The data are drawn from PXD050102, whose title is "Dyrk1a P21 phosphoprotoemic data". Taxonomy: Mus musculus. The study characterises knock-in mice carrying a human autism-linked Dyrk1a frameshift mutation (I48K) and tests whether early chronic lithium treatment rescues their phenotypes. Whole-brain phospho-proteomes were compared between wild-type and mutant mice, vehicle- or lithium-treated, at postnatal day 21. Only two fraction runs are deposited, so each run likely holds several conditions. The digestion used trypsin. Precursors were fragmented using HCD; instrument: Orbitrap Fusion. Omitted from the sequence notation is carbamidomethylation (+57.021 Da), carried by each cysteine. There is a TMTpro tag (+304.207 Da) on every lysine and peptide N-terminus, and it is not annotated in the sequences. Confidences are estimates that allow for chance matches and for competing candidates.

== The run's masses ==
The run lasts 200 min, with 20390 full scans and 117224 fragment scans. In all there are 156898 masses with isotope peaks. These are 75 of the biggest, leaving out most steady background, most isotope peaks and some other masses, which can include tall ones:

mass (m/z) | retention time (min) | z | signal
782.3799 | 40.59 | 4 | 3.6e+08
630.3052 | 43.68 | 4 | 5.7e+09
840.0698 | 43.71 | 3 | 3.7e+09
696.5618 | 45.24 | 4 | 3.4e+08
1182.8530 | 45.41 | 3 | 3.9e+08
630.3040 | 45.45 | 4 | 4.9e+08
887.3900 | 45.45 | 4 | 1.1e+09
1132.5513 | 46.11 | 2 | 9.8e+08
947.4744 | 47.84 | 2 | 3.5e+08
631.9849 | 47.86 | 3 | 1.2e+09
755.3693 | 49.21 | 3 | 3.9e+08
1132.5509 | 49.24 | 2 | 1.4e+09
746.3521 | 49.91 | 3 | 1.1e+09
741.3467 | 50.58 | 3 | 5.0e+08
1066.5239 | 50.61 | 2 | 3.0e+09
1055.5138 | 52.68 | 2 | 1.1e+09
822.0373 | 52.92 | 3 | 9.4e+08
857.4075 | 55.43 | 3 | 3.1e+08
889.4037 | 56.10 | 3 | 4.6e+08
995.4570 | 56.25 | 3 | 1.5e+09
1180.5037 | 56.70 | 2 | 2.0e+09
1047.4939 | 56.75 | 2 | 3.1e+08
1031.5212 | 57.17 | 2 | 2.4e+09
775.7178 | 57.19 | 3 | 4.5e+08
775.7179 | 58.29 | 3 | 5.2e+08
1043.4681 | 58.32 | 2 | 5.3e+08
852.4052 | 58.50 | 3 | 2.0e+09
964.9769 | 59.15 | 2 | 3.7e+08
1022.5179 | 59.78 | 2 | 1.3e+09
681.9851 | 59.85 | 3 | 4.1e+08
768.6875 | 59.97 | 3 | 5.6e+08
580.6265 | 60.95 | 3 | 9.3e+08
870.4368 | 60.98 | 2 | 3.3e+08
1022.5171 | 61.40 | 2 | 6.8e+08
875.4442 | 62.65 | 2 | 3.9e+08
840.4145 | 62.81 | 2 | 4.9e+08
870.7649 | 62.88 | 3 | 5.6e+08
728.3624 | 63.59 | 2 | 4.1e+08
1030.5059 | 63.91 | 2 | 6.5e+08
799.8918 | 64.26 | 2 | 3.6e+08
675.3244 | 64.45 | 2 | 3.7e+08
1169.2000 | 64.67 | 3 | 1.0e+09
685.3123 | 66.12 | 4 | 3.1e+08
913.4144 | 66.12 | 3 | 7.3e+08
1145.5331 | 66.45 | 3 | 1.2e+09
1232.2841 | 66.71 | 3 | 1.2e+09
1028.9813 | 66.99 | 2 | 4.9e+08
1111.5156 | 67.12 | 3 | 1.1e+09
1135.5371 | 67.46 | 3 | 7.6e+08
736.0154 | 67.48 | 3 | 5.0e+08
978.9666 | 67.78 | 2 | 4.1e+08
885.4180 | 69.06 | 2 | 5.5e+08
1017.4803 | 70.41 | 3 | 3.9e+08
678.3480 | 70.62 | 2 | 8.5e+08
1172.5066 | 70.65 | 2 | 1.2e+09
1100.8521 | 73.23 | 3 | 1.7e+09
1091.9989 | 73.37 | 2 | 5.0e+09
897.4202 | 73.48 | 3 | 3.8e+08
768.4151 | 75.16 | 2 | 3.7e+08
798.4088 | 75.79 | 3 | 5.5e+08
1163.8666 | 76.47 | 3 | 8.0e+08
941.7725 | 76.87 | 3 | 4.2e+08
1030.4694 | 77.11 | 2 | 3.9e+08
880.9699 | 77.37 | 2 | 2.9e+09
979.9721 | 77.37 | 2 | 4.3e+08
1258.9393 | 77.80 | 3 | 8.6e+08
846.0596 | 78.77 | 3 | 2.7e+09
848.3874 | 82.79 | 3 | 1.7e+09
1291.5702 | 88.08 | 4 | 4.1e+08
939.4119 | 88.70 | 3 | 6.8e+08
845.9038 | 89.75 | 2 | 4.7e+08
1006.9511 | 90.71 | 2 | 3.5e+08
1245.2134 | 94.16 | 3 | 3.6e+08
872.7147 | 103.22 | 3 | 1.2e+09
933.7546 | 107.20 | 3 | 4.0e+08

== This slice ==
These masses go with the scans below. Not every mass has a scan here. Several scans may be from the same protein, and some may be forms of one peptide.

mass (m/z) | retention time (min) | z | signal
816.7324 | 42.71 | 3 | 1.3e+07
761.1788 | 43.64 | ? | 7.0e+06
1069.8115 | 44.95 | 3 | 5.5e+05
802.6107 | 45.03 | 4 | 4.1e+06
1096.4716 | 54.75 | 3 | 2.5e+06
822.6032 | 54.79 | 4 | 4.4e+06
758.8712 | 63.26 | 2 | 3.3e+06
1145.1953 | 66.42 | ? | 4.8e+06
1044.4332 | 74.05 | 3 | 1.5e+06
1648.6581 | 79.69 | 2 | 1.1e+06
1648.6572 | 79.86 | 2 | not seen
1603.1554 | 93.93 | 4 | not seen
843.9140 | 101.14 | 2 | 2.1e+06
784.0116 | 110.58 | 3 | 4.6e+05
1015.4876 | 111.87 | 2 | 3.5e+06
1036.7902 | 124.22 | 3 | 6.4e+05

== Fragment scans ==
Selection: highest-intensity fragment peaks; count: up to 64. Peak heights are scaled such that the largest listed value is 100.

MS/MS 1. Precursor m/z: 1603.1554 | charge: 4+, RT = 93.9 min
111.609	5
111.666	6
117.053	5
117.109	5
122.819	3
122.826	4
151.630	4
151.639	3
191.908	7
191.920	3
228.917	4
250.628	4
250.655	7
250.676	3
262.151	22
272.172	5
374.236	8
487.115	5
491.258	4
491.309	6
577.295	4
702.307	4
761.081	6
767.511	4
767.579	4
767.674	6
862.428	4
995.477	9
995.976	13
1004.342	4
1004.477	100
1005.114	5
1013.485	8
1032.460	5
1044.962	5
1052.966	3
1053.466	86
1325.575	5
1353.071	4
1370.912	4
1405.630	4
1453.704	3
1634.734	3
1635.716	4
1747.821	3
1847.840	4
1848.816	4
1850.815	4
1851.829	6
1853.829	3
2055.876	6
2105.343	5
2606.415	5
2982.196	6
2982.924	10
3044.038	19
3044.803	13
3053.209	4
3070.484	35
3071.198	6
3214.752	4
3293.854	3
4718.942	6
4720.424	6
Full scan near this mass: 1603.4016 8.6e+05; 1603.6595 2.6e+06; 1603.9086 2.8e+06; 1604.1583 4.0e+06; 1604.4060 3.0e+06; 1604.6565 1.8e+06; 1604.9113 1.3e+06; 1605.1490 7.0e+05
Putative peptide: no reliable match

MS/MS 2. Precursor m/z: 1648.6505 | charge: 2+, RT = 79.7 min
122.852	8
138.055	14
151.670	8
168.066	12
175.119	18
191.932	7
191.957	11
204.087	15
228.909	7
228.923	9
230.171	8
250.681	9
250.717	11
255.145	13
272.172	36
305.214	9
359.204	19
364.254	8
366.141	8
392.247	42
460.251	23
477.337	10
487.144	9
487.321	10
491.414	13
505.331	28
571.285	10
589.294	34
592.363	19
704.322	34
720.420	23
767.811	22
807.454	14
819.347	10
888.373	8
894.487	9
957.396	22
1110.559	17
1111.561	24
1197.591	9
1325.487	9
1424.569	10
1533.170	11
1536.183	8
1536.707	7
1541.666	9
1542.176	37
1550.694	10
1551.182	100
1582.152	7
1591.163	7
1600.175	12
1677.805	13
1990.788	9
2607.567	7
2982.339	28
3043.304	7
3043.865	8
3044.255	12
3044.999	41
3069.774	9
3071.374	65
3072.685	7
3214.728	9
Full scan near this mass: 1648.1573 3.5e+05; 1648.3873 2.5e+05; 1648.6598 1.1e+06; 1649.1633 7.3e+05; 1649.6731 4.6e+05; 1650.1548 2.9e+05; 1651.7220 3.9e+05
Putative peptide: SISQSSTDSYSSAASYTDS(ph)S(ph)DDETSPR at M+1 [0.15] / SISQSSTDSYSS(ph)AASYTDSS(ph)DDETSPR at M+1 [0.15] / SISQSSTDSYS(ph)SAASYTDSS(ph)DDETSPR at M+1 [0.15] / SISQSSTDSYSSAAS(ph)YTDSS(ph)DDETSPR at M+1 [0.15] / other [0.40]
The fragments leave the site open.
Source protein: Putative adenosylhomocysteinase 3 (Ahcyl2, Q68FL4), if the peptide is right
Peaks accounted for (best match): 175.119 -> y1 | 255.145 -> y2-NH3 | 272.172 -> y2 | 305.214 -> cleaved tag | 359.204 -> y3 | 364.254 -> a1 | 392.247 -> b1 | 460.251 -> y4 | 477.337 -> a2 | 487.321 -> b2-H2O | 505.331 -> b2 | 571.285 -> y5-H2O | 589.294 -> y5 | 592.363 -> b3 | 704.322 -> y6 | 720.420 -> b4 | 807.454 -> b5 | 819.347 -> y7 | 888.373 -> y8-H3PO4 | 894.487 -> b6 | 1110.559 -> b8 | 1111.561 -> b8 M+1 | 1197.591 -> b9

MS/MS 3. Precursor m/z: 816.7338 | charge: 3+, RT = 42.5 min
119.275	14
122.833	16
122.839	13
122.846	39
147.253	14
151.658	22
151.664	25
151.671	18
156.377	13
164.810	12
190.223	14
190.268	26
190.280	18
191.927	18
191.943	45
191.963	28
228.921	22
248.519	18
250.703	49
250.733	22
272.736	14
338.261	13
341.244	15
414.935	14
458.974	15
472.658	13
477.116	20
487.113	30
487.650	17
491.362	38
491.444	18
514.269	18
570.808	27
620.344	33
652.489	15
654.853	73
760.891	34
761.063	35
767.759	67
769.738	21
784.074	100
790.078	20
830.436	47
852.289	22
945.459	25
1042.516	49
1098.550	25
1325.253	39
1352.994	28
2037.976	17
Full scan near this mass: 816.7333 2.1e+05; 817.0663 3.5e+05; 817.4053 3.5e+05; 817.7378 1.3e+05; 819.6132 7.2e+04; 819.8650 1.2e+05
Putative peptide: HRDGGEALVS(ph)PDGTVTEAPR [0.90]
Source protein: Putative adenosylhomocysteinase 3 (Ahcyl2, Q68FL4)
Peaks accounted for: 514.269 -> b7^2 | 570.808 -> b8^2 | 620.344 -> b9^2 | 654.853 -> b10-H3PO4^2 | 760.891 -> b12-H3PO4^2 | 784.074 -> precursor-H3PO4^3 | 830.436 -> y8 | 945.459 -> y9 | 1042.516 -> y10

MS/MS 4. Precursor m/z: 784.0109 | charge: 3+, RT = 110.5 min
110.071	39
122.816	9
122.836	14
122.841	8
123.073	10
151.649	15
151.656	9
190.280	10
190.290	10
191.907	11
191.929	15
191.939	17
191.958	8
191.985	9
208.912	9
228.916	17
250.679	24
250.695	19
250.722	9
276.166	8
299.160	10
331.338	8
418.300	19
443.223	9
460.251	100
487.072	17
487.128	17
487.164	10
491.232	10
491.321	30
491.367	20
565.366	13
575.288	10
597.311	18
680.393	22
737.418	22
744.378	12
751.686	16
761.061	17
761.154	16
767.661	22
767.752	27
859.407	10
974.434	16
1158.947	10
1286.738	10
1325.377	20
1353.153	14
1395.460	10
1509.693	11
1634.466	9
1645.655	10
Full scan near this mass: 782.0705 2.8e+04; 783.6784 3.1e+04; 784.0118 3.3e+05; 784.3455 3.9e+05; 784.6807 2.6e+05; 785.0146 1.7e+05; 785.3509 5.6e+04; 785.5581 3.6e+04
Putative peptide: LFDGLS(ph)DDEDDFHPSTR [0.99]
Source protein: Ubiquitin-like protein 7 (Ubl7, Q91W67)
Peaks accounted for: 110.071 -> imm H | 276.166 -> y2 | 299.160 -> y5^2 | 418.300 -> b1 | 443.223 -> y4-NH3 | 460.251 -> y4 | 565.366 -> b2 | 597.311 -> y5 | 680.393 -> b3 | 737.418 -> b4 | 744.378 -> y6 | 859.407 -> y7 | 974.434 -> y8

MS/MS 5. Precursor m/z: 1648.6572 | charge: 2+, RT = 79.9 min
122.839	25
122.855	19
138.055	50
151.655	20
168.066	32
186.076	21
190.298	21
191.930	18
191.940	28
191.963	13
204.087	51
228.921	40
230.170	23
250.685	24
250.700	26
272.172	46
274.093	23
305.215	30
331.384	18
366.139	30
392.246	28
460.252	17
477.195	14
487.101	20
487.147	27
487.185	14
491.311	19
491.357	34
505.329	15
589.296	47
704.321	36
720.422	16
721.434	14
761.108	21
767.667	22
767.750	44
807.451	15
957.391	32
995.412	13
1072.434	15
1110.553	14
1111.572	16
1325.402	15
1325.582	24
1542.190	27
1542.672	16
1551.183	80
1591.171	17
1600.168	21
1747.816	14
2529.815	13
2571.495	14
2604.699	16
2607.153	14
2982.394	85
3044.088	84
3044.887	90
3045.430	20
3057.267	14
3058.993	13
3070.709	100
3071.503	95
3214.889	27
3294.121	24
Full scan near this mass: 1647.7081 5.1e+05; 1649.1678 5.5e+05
Putative peptide: unassigned

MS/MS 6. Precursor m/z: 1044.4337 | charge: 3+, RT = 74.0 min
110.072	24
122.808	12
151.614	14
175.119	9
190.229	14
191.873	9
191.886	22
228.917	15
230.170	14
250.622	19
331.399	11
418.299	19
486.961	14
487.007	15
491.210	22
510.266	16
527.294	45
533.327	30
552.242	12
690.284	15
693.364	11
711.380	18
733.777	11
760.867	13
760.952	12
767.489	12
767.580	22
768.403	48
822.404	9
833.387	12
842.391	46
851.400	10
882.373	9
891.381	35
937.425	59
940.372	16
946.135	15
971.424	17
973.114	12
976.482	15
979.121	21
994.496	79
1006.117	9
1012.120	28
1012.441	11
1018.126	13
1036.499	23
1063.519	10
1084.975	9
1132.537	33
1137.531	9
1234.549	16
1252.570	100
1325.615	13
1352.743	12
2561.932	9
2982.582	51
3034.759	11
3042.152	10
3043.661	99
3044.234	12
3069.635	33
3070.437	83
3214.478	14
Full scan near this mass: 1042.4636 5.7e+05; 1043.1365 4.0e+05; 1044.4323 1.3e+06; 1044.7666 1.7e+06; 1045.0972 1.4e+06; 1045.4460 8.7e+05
Putative peptide: LDCEDVTDPSTEHS(ph)S(ph)PEGPSPGPTR [0.70] / LDCEDVTDPST(ph)EHSS(ph)PEGPSPGPTR [0.15] / LDCEDVTDPS(ph)TEHSS(ph)PEGPSPGPTR [0.10]
The fragments leave the site open.
Source protein: Transmembrane protein 200C (Tmem200c, J3QK46)
Peaks accounted for (best match): 110.072 -> imm H | 175.119 -> y1 | 418.299 -> b1 | 510.266 -> y5-NH3 | 527.294 -> y5 | 533.327 -> b2 | 552.242 -> internal PSTEH | 693.364 -> b3 | 711.380 -> y7 | 768.403 -> y8 | 822.404 -> b4 | 891.381 -> y17-H3PO4^2 | 937.425 -> b5 | 940.372 -> y17^2 | 976.482 -> y10-H2O | 994.496 -> y10 | 1036.499 -> b6 | 1063.519 -> y11-H3PO4 | 1234.549 -> b8-H2O | 1252.570 -> b8

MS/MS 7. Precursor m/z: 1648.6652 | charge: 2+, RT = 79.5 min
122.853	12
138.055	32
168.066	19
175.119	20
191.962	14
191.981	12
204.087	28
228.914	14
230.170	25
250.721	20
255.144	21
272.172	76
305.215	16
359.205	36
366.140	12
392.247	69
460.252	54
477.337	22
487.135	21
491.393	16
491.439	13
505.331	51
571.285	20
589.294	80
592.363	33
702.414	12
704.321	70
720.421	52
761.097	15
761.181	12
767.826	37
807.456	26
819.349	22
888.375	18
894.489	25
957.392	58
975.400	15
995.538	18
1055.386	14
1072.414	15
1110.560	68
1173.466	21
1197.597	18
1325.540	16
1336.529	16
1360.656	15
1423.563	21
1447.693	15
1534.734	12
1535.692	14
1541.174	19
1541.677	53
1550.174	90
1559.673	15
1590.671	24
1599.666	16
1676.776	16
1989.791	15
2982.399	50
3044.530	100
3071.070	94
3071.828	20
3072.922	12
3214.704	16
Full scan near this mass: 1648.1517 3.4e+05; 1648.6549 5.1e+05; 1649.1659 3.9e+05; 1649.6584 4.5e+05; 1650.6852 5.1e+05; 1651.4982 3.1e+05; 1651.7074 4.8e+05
Putative peptide: SISQSSTDSYSSAASY(ph)TDSS(ph)DDETSPR at M+1 [0.25] / SISQSSTDSYSSAASYT(ph)DSS(ph)DDETSPR at M+1 [0.20] / SISQSSTDSYSSAAS(ph)YTDSS(ph)DDETSPR at M+1 [0.20] / SISQSSTDSYSSAASYTDS(ph)S(ph)DDETSPR at M+1 [0.20] / other [0.15]
The fragments leave the site open.
Source protein: Putative adenosylhomocysteinase 3 (Ahcyl2, Q68FL4)
Peaks accounted for (best match): 175.119 -> y1 | 255.144 -> y2-NH3 | 272.172 -> y2 | 305.215 -> cleaved tag | 359.205 -> y3 | 392.247 -> b1 | 460.252 -> y4 | 477.337 -> a2 | 505.331 -> b2 | 571.285 -> y5-H2O | 589.294 -> y5 | 592.363 -> b3 | 702.414 -> b4-H2O | 704.321 -> y6 | 720.421 -> b4 | 807.456 -> b5 | 819.349 -> y7 | 888.375 -> y8-H3PO4 | 894.489 -> b6 | 975.400 -> y9-H3PO4 | 995.538 -> b7 | 1110.560 -> b8 | 1197.597 -> b9 | 1360.656 -> b10 | 1447.693 -> b11 | 1534.734 -> b12

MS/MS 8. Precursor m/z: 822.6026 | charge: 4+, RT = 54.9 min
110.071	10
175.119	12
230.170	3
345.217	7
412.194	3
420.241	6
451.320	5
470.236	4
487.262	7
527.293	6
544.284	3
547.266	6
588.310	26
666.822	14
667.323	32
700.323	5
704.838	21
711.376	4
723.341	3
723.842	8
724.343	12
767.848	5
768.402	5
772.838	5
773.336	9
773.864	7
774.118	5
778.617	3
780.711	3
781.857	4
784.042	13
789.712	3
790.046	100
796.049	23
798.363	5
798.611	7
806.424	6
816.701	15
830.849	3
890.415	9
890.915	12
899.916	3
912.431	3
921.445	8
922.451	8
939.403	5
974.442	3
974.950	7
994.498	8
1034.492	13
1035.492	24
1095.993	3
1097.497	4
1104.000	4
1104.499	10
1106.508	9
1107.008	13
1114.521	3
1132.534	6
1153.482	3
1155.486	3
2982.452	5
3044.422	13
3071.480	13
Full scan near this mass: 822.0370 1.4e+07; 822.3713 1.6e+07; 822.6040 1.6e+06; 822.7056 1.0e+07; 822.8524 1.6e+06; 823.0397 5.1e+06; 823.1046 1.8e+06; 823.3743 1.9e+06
Putative peptide: RLDCEDVTDPSTEHS(ph)S(ph)PEGPSPGPTR [0.50] / RLDCEDVTDPS(ph)TEHSS(ph)PEGPSPGPTR [0.15] / RLDCEDVTDPST(ph)EHSS(ph)PEGPSPGPTR [0.10] / RLDCEDVTDPS(ph)TEHS(ph)SPEGPSPGPTR [0.05] / other [0.20]
The fragments leave the site open.
Source protein: Transmembrane protein 200C (Tmem200c, J3QK46)
Peaks accounted for (best match): 110.071 -> imm H | 175.119 -> y1 | 345.217 -> b3^2 | 527.293 -> y5 | 547.266 -> b6^2 | 704.838 -> b9^2 | 711.376 -> y7 | 768.402 -> y8 | 994.498 -> y10

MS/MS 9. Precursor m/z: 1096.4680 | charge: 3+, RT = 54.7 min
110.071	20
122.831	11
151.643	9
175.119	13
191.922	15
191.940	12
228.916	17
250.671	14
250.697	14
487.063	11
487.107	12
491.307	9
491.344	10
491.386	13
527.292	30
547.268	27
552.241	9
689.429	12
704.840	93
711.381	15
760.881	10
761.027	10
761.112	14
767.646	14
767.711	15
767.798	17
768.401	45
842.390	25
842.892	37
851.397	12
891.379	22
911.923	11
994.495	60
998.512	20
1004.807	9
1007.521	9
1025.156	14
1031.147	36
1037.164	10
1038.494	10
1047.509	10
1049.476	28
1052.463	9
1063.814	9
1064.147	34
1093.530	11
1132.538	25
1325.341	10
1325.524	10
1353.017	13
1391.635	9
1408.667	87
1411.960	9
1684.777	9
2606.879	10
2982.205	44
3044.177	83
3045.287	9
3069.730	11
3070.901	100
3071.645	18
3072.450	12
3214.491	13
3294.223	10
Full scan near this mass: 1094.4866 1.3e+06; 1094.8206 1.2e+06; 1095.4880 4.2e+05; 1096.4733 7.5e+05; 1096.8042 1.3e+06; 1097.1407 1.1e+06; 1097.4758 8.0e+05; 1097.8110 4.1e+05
Putative peptide: RLDCEDVTDPSTEHS(ph)S(ph)PEGPSPGPTR [0.75] / RLDCEDVTDPS(ph)TEHSS(ph)PEGPSPGPTR [0.05] / other [0.20]
The fragments leave the site open.
Source protein: Transmembrane protein 200C (Tmem200c, J3QK46)
Peaks accounted for (best match): 110.071 -> imm H | 175.119 -> y1 | 527.292 -> y5 | 547.268 -> b6^2 | 552.241 -> internal PSTEH | 689.429 -> b3 | 704.840 -> b9^2 | 711.381 -> y7 | 768.401 -> y8 | 891.379 -> y17-H3PO4^2 | 911.923 -> b13^2 | 994.495 -> y10 | 1063.814 -> precursor-H3PO4^3 | 1093.530 -> b6 | 1391.635 -> b9-NH3 | 1408.667 -> b9

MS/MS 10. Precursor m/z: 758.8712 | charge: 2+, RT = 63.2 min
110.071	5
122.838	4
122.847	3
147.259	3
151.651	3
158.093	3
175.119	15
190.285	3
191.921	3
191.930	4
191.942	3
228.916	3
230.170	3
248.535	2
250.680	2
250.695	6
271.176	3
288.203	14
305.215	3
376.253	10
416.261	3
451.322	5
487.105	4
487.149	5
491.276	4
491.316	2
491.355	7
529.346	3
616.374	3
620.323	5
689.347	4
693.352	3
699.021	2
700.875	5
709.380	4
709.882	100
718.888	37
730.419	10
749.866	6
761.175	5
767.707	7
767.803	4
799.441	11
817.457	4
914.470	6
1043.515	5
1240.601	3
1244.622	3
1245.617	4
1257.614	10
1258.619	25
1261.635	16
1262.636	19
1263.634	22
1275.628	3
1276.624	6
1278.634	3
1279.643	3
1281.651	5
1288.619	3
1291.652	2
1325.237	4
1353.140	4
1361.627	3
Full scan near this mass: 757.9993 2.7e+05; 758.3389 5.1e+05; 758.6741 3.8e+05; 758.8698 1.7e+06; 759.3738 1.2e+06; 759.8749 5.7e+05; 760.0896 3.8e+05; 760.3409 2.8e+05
Putative peptide: AEDS(ph)GGSLGALR [0.99]
Source protein: RasGAP-activating-like protein 1 (Rasal1, Q9Z268)
Peaks accounted for: 158.093 -> y1-NH3 | 175.119 -> y1 | 271.176 -> y2-NH3 | 288.203 -> y2 | 305.215 -> cleaved tag | 376.253 -> b1 | 416.261 -> y4 | 529.346 -> y5 | 616.374 -> y6 | 620.323 -> b3 | 689.347 -> b4-H3PO4 | 709.882 -> precursor-H3PO4^2 | 730.419 -> y8 | 749.866 -> precursor-H2O^2 | 799.441 -> y9-H3PO4 | 914.470 -> y10-H3PO4 | 1043.515 -> y11-H3PO4

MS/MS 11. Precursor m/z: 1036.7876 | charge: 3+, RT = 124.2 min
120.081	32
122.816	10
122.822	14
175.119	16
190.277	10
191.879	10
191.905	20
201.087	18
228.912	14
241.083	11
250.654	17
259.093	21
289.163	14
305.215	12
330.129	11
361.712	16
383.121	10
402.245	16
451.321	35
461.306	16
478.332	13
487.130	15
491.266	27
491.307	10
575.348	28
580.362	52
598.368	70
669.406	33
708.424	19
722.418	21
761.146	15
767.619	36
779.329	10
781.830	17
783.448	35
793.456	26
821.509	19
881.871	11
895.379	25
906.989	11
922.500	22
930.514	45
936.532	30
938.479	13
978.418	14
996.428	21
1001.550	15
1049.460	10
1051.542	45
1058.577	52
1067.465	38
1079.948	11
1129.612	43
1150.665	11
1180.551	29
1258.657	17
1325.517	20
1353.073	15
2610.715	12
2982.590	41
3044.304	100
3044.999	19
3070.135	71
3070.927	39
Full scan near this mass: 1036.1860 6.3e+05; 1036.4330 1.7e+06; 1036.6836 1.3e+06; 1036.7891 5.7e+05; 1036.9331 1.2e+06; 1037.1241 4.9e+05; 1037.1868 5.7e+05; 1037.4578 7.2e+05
Putative peptide: EECGDTALS(ph)S(ph)DEEATLDLQEK [0.90]
Source protein: Nuclear factor related to kappa B binding protein (Nfrkb, A0A1L1SSC9)
Peaks accounted for: 305.215 -> cleaved tag | 330.129 -> internal EEA | 451.321 -> y1 | 580.362 -> y2 | 708.424 -> y3 | 821.509 -> y4 | 895.379 -> b5 | 936.532 -> y5 | 978.418 -> b6-H2O | 996.428 -> b6 | 1049.460 -> b7-H2O | 1067.465 -> b7 | 1150.665 -> y7 | 1180.551 -> b8

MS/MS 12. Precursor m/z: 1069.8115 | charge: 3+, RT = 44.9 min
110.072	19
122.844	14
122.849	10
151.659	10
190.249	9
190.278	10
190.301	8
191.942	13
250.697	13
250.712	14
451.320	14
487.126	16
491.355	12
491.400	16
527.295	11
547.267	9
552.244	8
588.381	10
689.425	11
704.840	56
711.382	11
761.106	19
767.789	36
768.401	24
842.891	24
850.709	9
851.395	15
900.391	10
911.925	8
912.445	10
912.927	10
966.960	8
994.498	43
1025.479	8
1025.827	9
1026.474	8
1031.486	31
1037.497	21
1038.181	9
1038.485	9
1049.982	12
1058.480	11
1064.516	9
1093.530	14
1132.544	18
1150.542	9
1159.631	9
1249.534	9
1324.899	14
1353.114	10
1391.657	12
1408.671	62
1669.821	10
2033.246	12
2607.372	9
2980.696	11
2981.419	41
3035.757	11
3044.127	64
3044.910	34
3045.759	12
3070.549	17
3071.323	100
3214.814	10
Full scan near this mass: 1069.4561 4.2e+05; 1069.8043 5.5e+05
Putative peptide: RLDCEDVTDPSTEHSS(ph)PEGPSPGPTR [0.80] / RLDCEDVTDPSTEHS(ph)SPEGPSPGPTR [0.10]
The fragments leave the site open.
Source protein: Transmembrane protein 200C (Tmem200c, J3QK46)
Peaks accounted for (best match): 110.072 -> imm H | 527.295 -> y5 | 547.267 -> b6^2 | 552.244 -> internal PSTEH | 689.425 -> b3 | 704.840 -> b9^2 | 711.382 -> y7 | 768.401 -> y8 | 851.395 -> y17-H3PO4^2 | 900.391 -> y17^2 | 911.925 -> b13^2 | 994.498 -> y10 | 1058.480 -> b16-H3PO4^2 | 1093.530 -> b6 | 1150.542 -> y12-H3PO4 | 1391.657 -> b9-NH3 | 1408.671 -> b9

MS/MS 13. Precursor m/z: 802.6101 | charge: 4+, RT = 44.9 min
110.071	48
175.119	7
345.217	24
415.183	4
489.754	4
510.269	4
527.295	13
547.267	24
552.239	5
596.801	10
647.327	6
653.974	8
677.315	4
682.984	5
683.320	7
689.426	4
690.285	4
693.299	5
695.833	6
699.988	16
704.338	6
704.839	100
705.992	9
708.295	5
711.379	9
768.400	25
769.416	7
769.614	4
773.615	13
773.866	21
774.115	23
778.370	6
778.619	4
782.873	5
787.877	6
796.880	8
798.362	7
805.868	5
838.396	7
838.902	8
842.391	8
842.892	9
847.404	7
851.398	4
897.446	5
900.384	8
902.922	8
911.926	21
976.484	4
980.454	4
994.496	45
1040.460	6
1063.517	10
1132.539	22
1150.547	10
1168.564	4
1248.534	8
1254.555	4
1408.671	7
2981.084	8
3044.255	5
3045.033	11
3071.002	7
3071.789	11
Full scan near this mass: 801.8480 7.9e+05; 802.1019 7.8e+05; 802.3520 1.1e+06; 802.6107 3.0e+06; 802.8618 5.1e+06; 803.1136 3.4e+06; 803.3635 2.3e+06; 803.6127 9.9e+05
Putative peptide: RLDCEDVTDPSTEHSS(ph)PEGPSPGPTR [0.98]
Source protein: Transmembrane protein 200C (Tmem200c, J3QK46)
Peaks accounted for: 110.071 -> imm H | 175.119 -> y1 | 345.217 -> b3^2 | 415.183 -> internal PSTE | 489.754 -> b5^2 | 510.269 -> y5-NH3 | 527.295 -> y5 | 547.267 -> b6^2 | 552.239 -> internal PSTEH | 596.801 -> b7^2 | 647.327 -> b8^2 | 653.974 -> b14^3 | 682.984 -> b15^3 | 683.320 -> b15^3 M+1 | 689.426 -> b3 | 693.299 -> y13^2 | 695.833 -> b9-H2O^2 | 704.839 -> b9^2 | 711.379 -> y7 | 768.400 -> y8 | 787.877 -> b11-H2O^2 | 796.880 -> b11^2 | 798.362 -> precursor-NH3^4 | 838.396 -> b12-H2O^2 | 838.902 -> b12-H2O^2 M+1 | 847.404 -> b12^2 | 851.398 -> y17-H3PO4^2 | 897.446 -> y9 | 900.384 -> y17^2 | 902.922 -> b13-H2O^2 | 911.926 -> b13^2 | 976.484 -> y10-H2O | 980.454 -> b14^2 | 994.496 -> y10 | 1063.517 -> y11-H3PO4 | 1150.547 -> y12-H3PO4 | 1248.534 -> y12 | 1408.671 -> b9

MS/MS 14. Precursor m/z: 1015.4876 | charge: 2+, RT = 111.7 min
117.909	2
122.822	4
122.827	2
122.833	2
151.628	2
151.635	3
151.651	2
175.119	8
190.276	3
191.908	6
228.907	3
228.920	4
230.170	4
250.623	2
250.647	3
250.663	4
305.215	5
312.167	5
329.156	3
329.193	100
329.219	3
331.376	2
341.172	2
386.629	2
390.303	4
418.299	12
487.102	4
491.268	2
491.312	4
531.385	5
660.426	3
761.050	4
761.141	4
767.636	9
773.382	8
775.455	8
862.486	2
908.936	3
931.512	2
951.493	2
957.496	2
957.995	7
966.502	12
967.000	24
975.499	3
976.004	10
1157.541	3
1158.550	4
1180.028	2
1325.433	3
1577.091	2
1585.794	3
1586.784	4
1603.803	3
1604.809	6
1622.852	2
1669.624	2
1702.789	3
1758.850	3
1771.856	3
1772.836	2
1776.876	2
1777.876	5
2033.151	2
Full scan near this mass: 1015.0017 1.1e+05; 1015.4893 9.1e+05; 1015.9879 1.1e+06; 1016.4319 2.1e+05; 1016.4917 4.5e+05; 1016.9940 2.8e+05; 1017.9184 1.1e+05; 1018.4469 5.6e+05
Putative peptide: LLEDSS(ph)LDTEVDPGR [0.95] / LLEDS(ph)SLDTEVDPGR [0.05]
The fragments leave the site open.
Source protein: RasGAP-activating-like protein 1 (Rasal1, Q9Z268)
Peaks accounted for (best match): 175.119 -> y1 | 305.215 -> cleaved tag | 312.167 -> y3-NH3 | 329.193 -> y3 | 390.303 -> a1 | 418.299 -> b1 | 531.385 -> b2 | 660.426 -> b3 | 773.382 -> y7 | 775.455 -> b4 | 862.486 -> b5 | 931.512 -> b6-H3PO4 | 966.502 -> precursor-H3PO4^2 | 967.000 -> precursor-H3PO4^2 M+1 | 1157.541 -> y11-H3PO4 | 1158.550 -> y11-H3PO4 M+1 | 1603.803 -> b12-H3PO4 | 1604.809 -> b12-H3PO4 M+1

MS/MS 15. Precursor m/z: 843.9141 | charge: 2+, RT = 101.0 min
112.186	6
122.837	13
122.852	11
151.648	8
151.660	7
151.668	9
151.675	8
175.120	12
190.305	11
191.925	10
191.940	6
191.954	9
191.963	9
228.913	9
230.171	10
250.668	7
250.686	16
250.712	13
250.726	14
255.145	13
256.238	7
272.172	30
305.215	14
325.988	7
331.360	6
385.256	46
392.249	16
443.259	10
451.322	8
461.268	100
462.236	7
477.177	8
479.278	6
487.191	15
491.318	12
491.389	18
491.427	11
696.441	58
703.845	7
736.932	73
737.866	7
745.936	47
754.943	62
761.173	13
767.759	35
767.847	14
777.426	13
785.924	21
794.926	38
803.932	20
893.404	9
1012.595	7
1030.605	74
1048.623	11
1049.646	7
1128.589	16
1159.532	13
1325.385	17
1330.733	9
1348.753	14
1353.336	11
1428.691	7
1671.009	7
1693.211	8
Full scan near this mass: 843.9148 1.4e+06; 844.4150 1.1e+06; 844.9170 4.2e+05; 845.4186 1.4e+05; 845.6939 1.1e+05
Putative peptide: SS(ph)PPAS(ph)PTIIPR [0.99]
Source protein: Mitogen-activated protein kinase kinase kinase 9 (Map3k9, Q3U1V8)
Peaks accounted for: 175.120 -> y1 | 255.145 -> y2-NH3 | 272.172 -> y2 | 305.215 -> cleaved tag | 385.256 -> y3 | 392.249 -> b1 | 461.268 -> b2-H3PO4 | 696.441 -> y6 | 794.926 -> precursor-H3PO4^2 | 893.404 -> b6-H3PO4 | 1030.605 -> y10-H3PO4 | 1128.589 -> y10

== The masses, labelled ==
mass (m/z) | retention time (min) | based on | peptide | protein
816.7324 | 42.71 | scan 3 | HRDGGEALVS(ph)PDGTVTEAPR | Ahcyl2
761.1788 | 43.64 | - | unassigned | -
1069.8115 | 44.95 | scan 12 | RLDCEDVTDPSTEHSS(ph)PEGPSPGPTR (site uncertain) | Tmem200c
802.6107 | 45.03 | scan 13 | RLDCEDVTDPSTEHSS(ph)PEGPSPGPTR | Tmem200c
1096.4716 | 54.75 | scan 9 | RLDCEDVTDPSTEHS(ph)S(ph)PEGPSPGPTR (site uncertain) | Tmem200c
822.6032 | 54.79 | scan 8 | RLDCEDVTDPSTEHS(ph)S(ph)PEGPSPGPTR (site uncertain) | Tmem200c
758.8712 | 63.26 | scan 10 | AEDS(ph)GGSLGALR | Rasal1
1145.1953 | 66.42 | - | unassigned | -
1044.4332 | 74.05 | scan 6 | LDCEDVTDPSTEHS(ph)S(ph)PEGPSPGPTR (site uncertain) | Tmem200c
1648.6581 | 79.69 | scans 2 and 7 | SISQSSTDSYSSAASY(ph)TDSS(ph)DDETSPR at M+1 (site uncertain) | Ahcyl2
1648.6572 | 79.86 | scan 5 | unassigned | -
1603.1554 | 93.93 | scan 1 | unassigned | -
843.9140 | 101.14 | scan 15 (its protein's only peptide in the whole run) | SS(ph)PPAS(ph)PTIIPR | Map3k9 (rests on one peptide)
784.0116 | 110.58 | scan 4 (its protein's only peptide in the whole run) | LFDGLS(ph)DDEDDFHPSTR | Ubl7 (rests on one peptide)
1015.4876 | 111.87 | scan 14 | LLEDSS(ph)LDTEVDPGR (site uncertain) | Rasal1
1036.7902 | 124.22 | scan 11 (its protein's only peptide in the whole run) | EECGDTALS(ph)S(ph)DEEATLDLQEK | Nfrkb (rests on one peptide)

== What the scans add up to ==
- Scans 3 and 7: 2 peptides of Putative adenosylhomocysteinase 3 (Ahcyl2, Q68FL4). These scans cover residues 100-119 and 149-175 of its 613 residues. Scan 2 may belong here too.
- Scans 6, 8, 9, 12 and 13: 2 peptides of Transmembrane protein 200C (Tmem200c, J3QK46). These scans cover residues 575-600 of its 637 residues.
- Scans 10 and 14: 2 peptides of RasGAP-activating-like protein 1 (Rasal1, Q9Z268). These scans cover residues 239-250 and 744-758 of its 799 residues.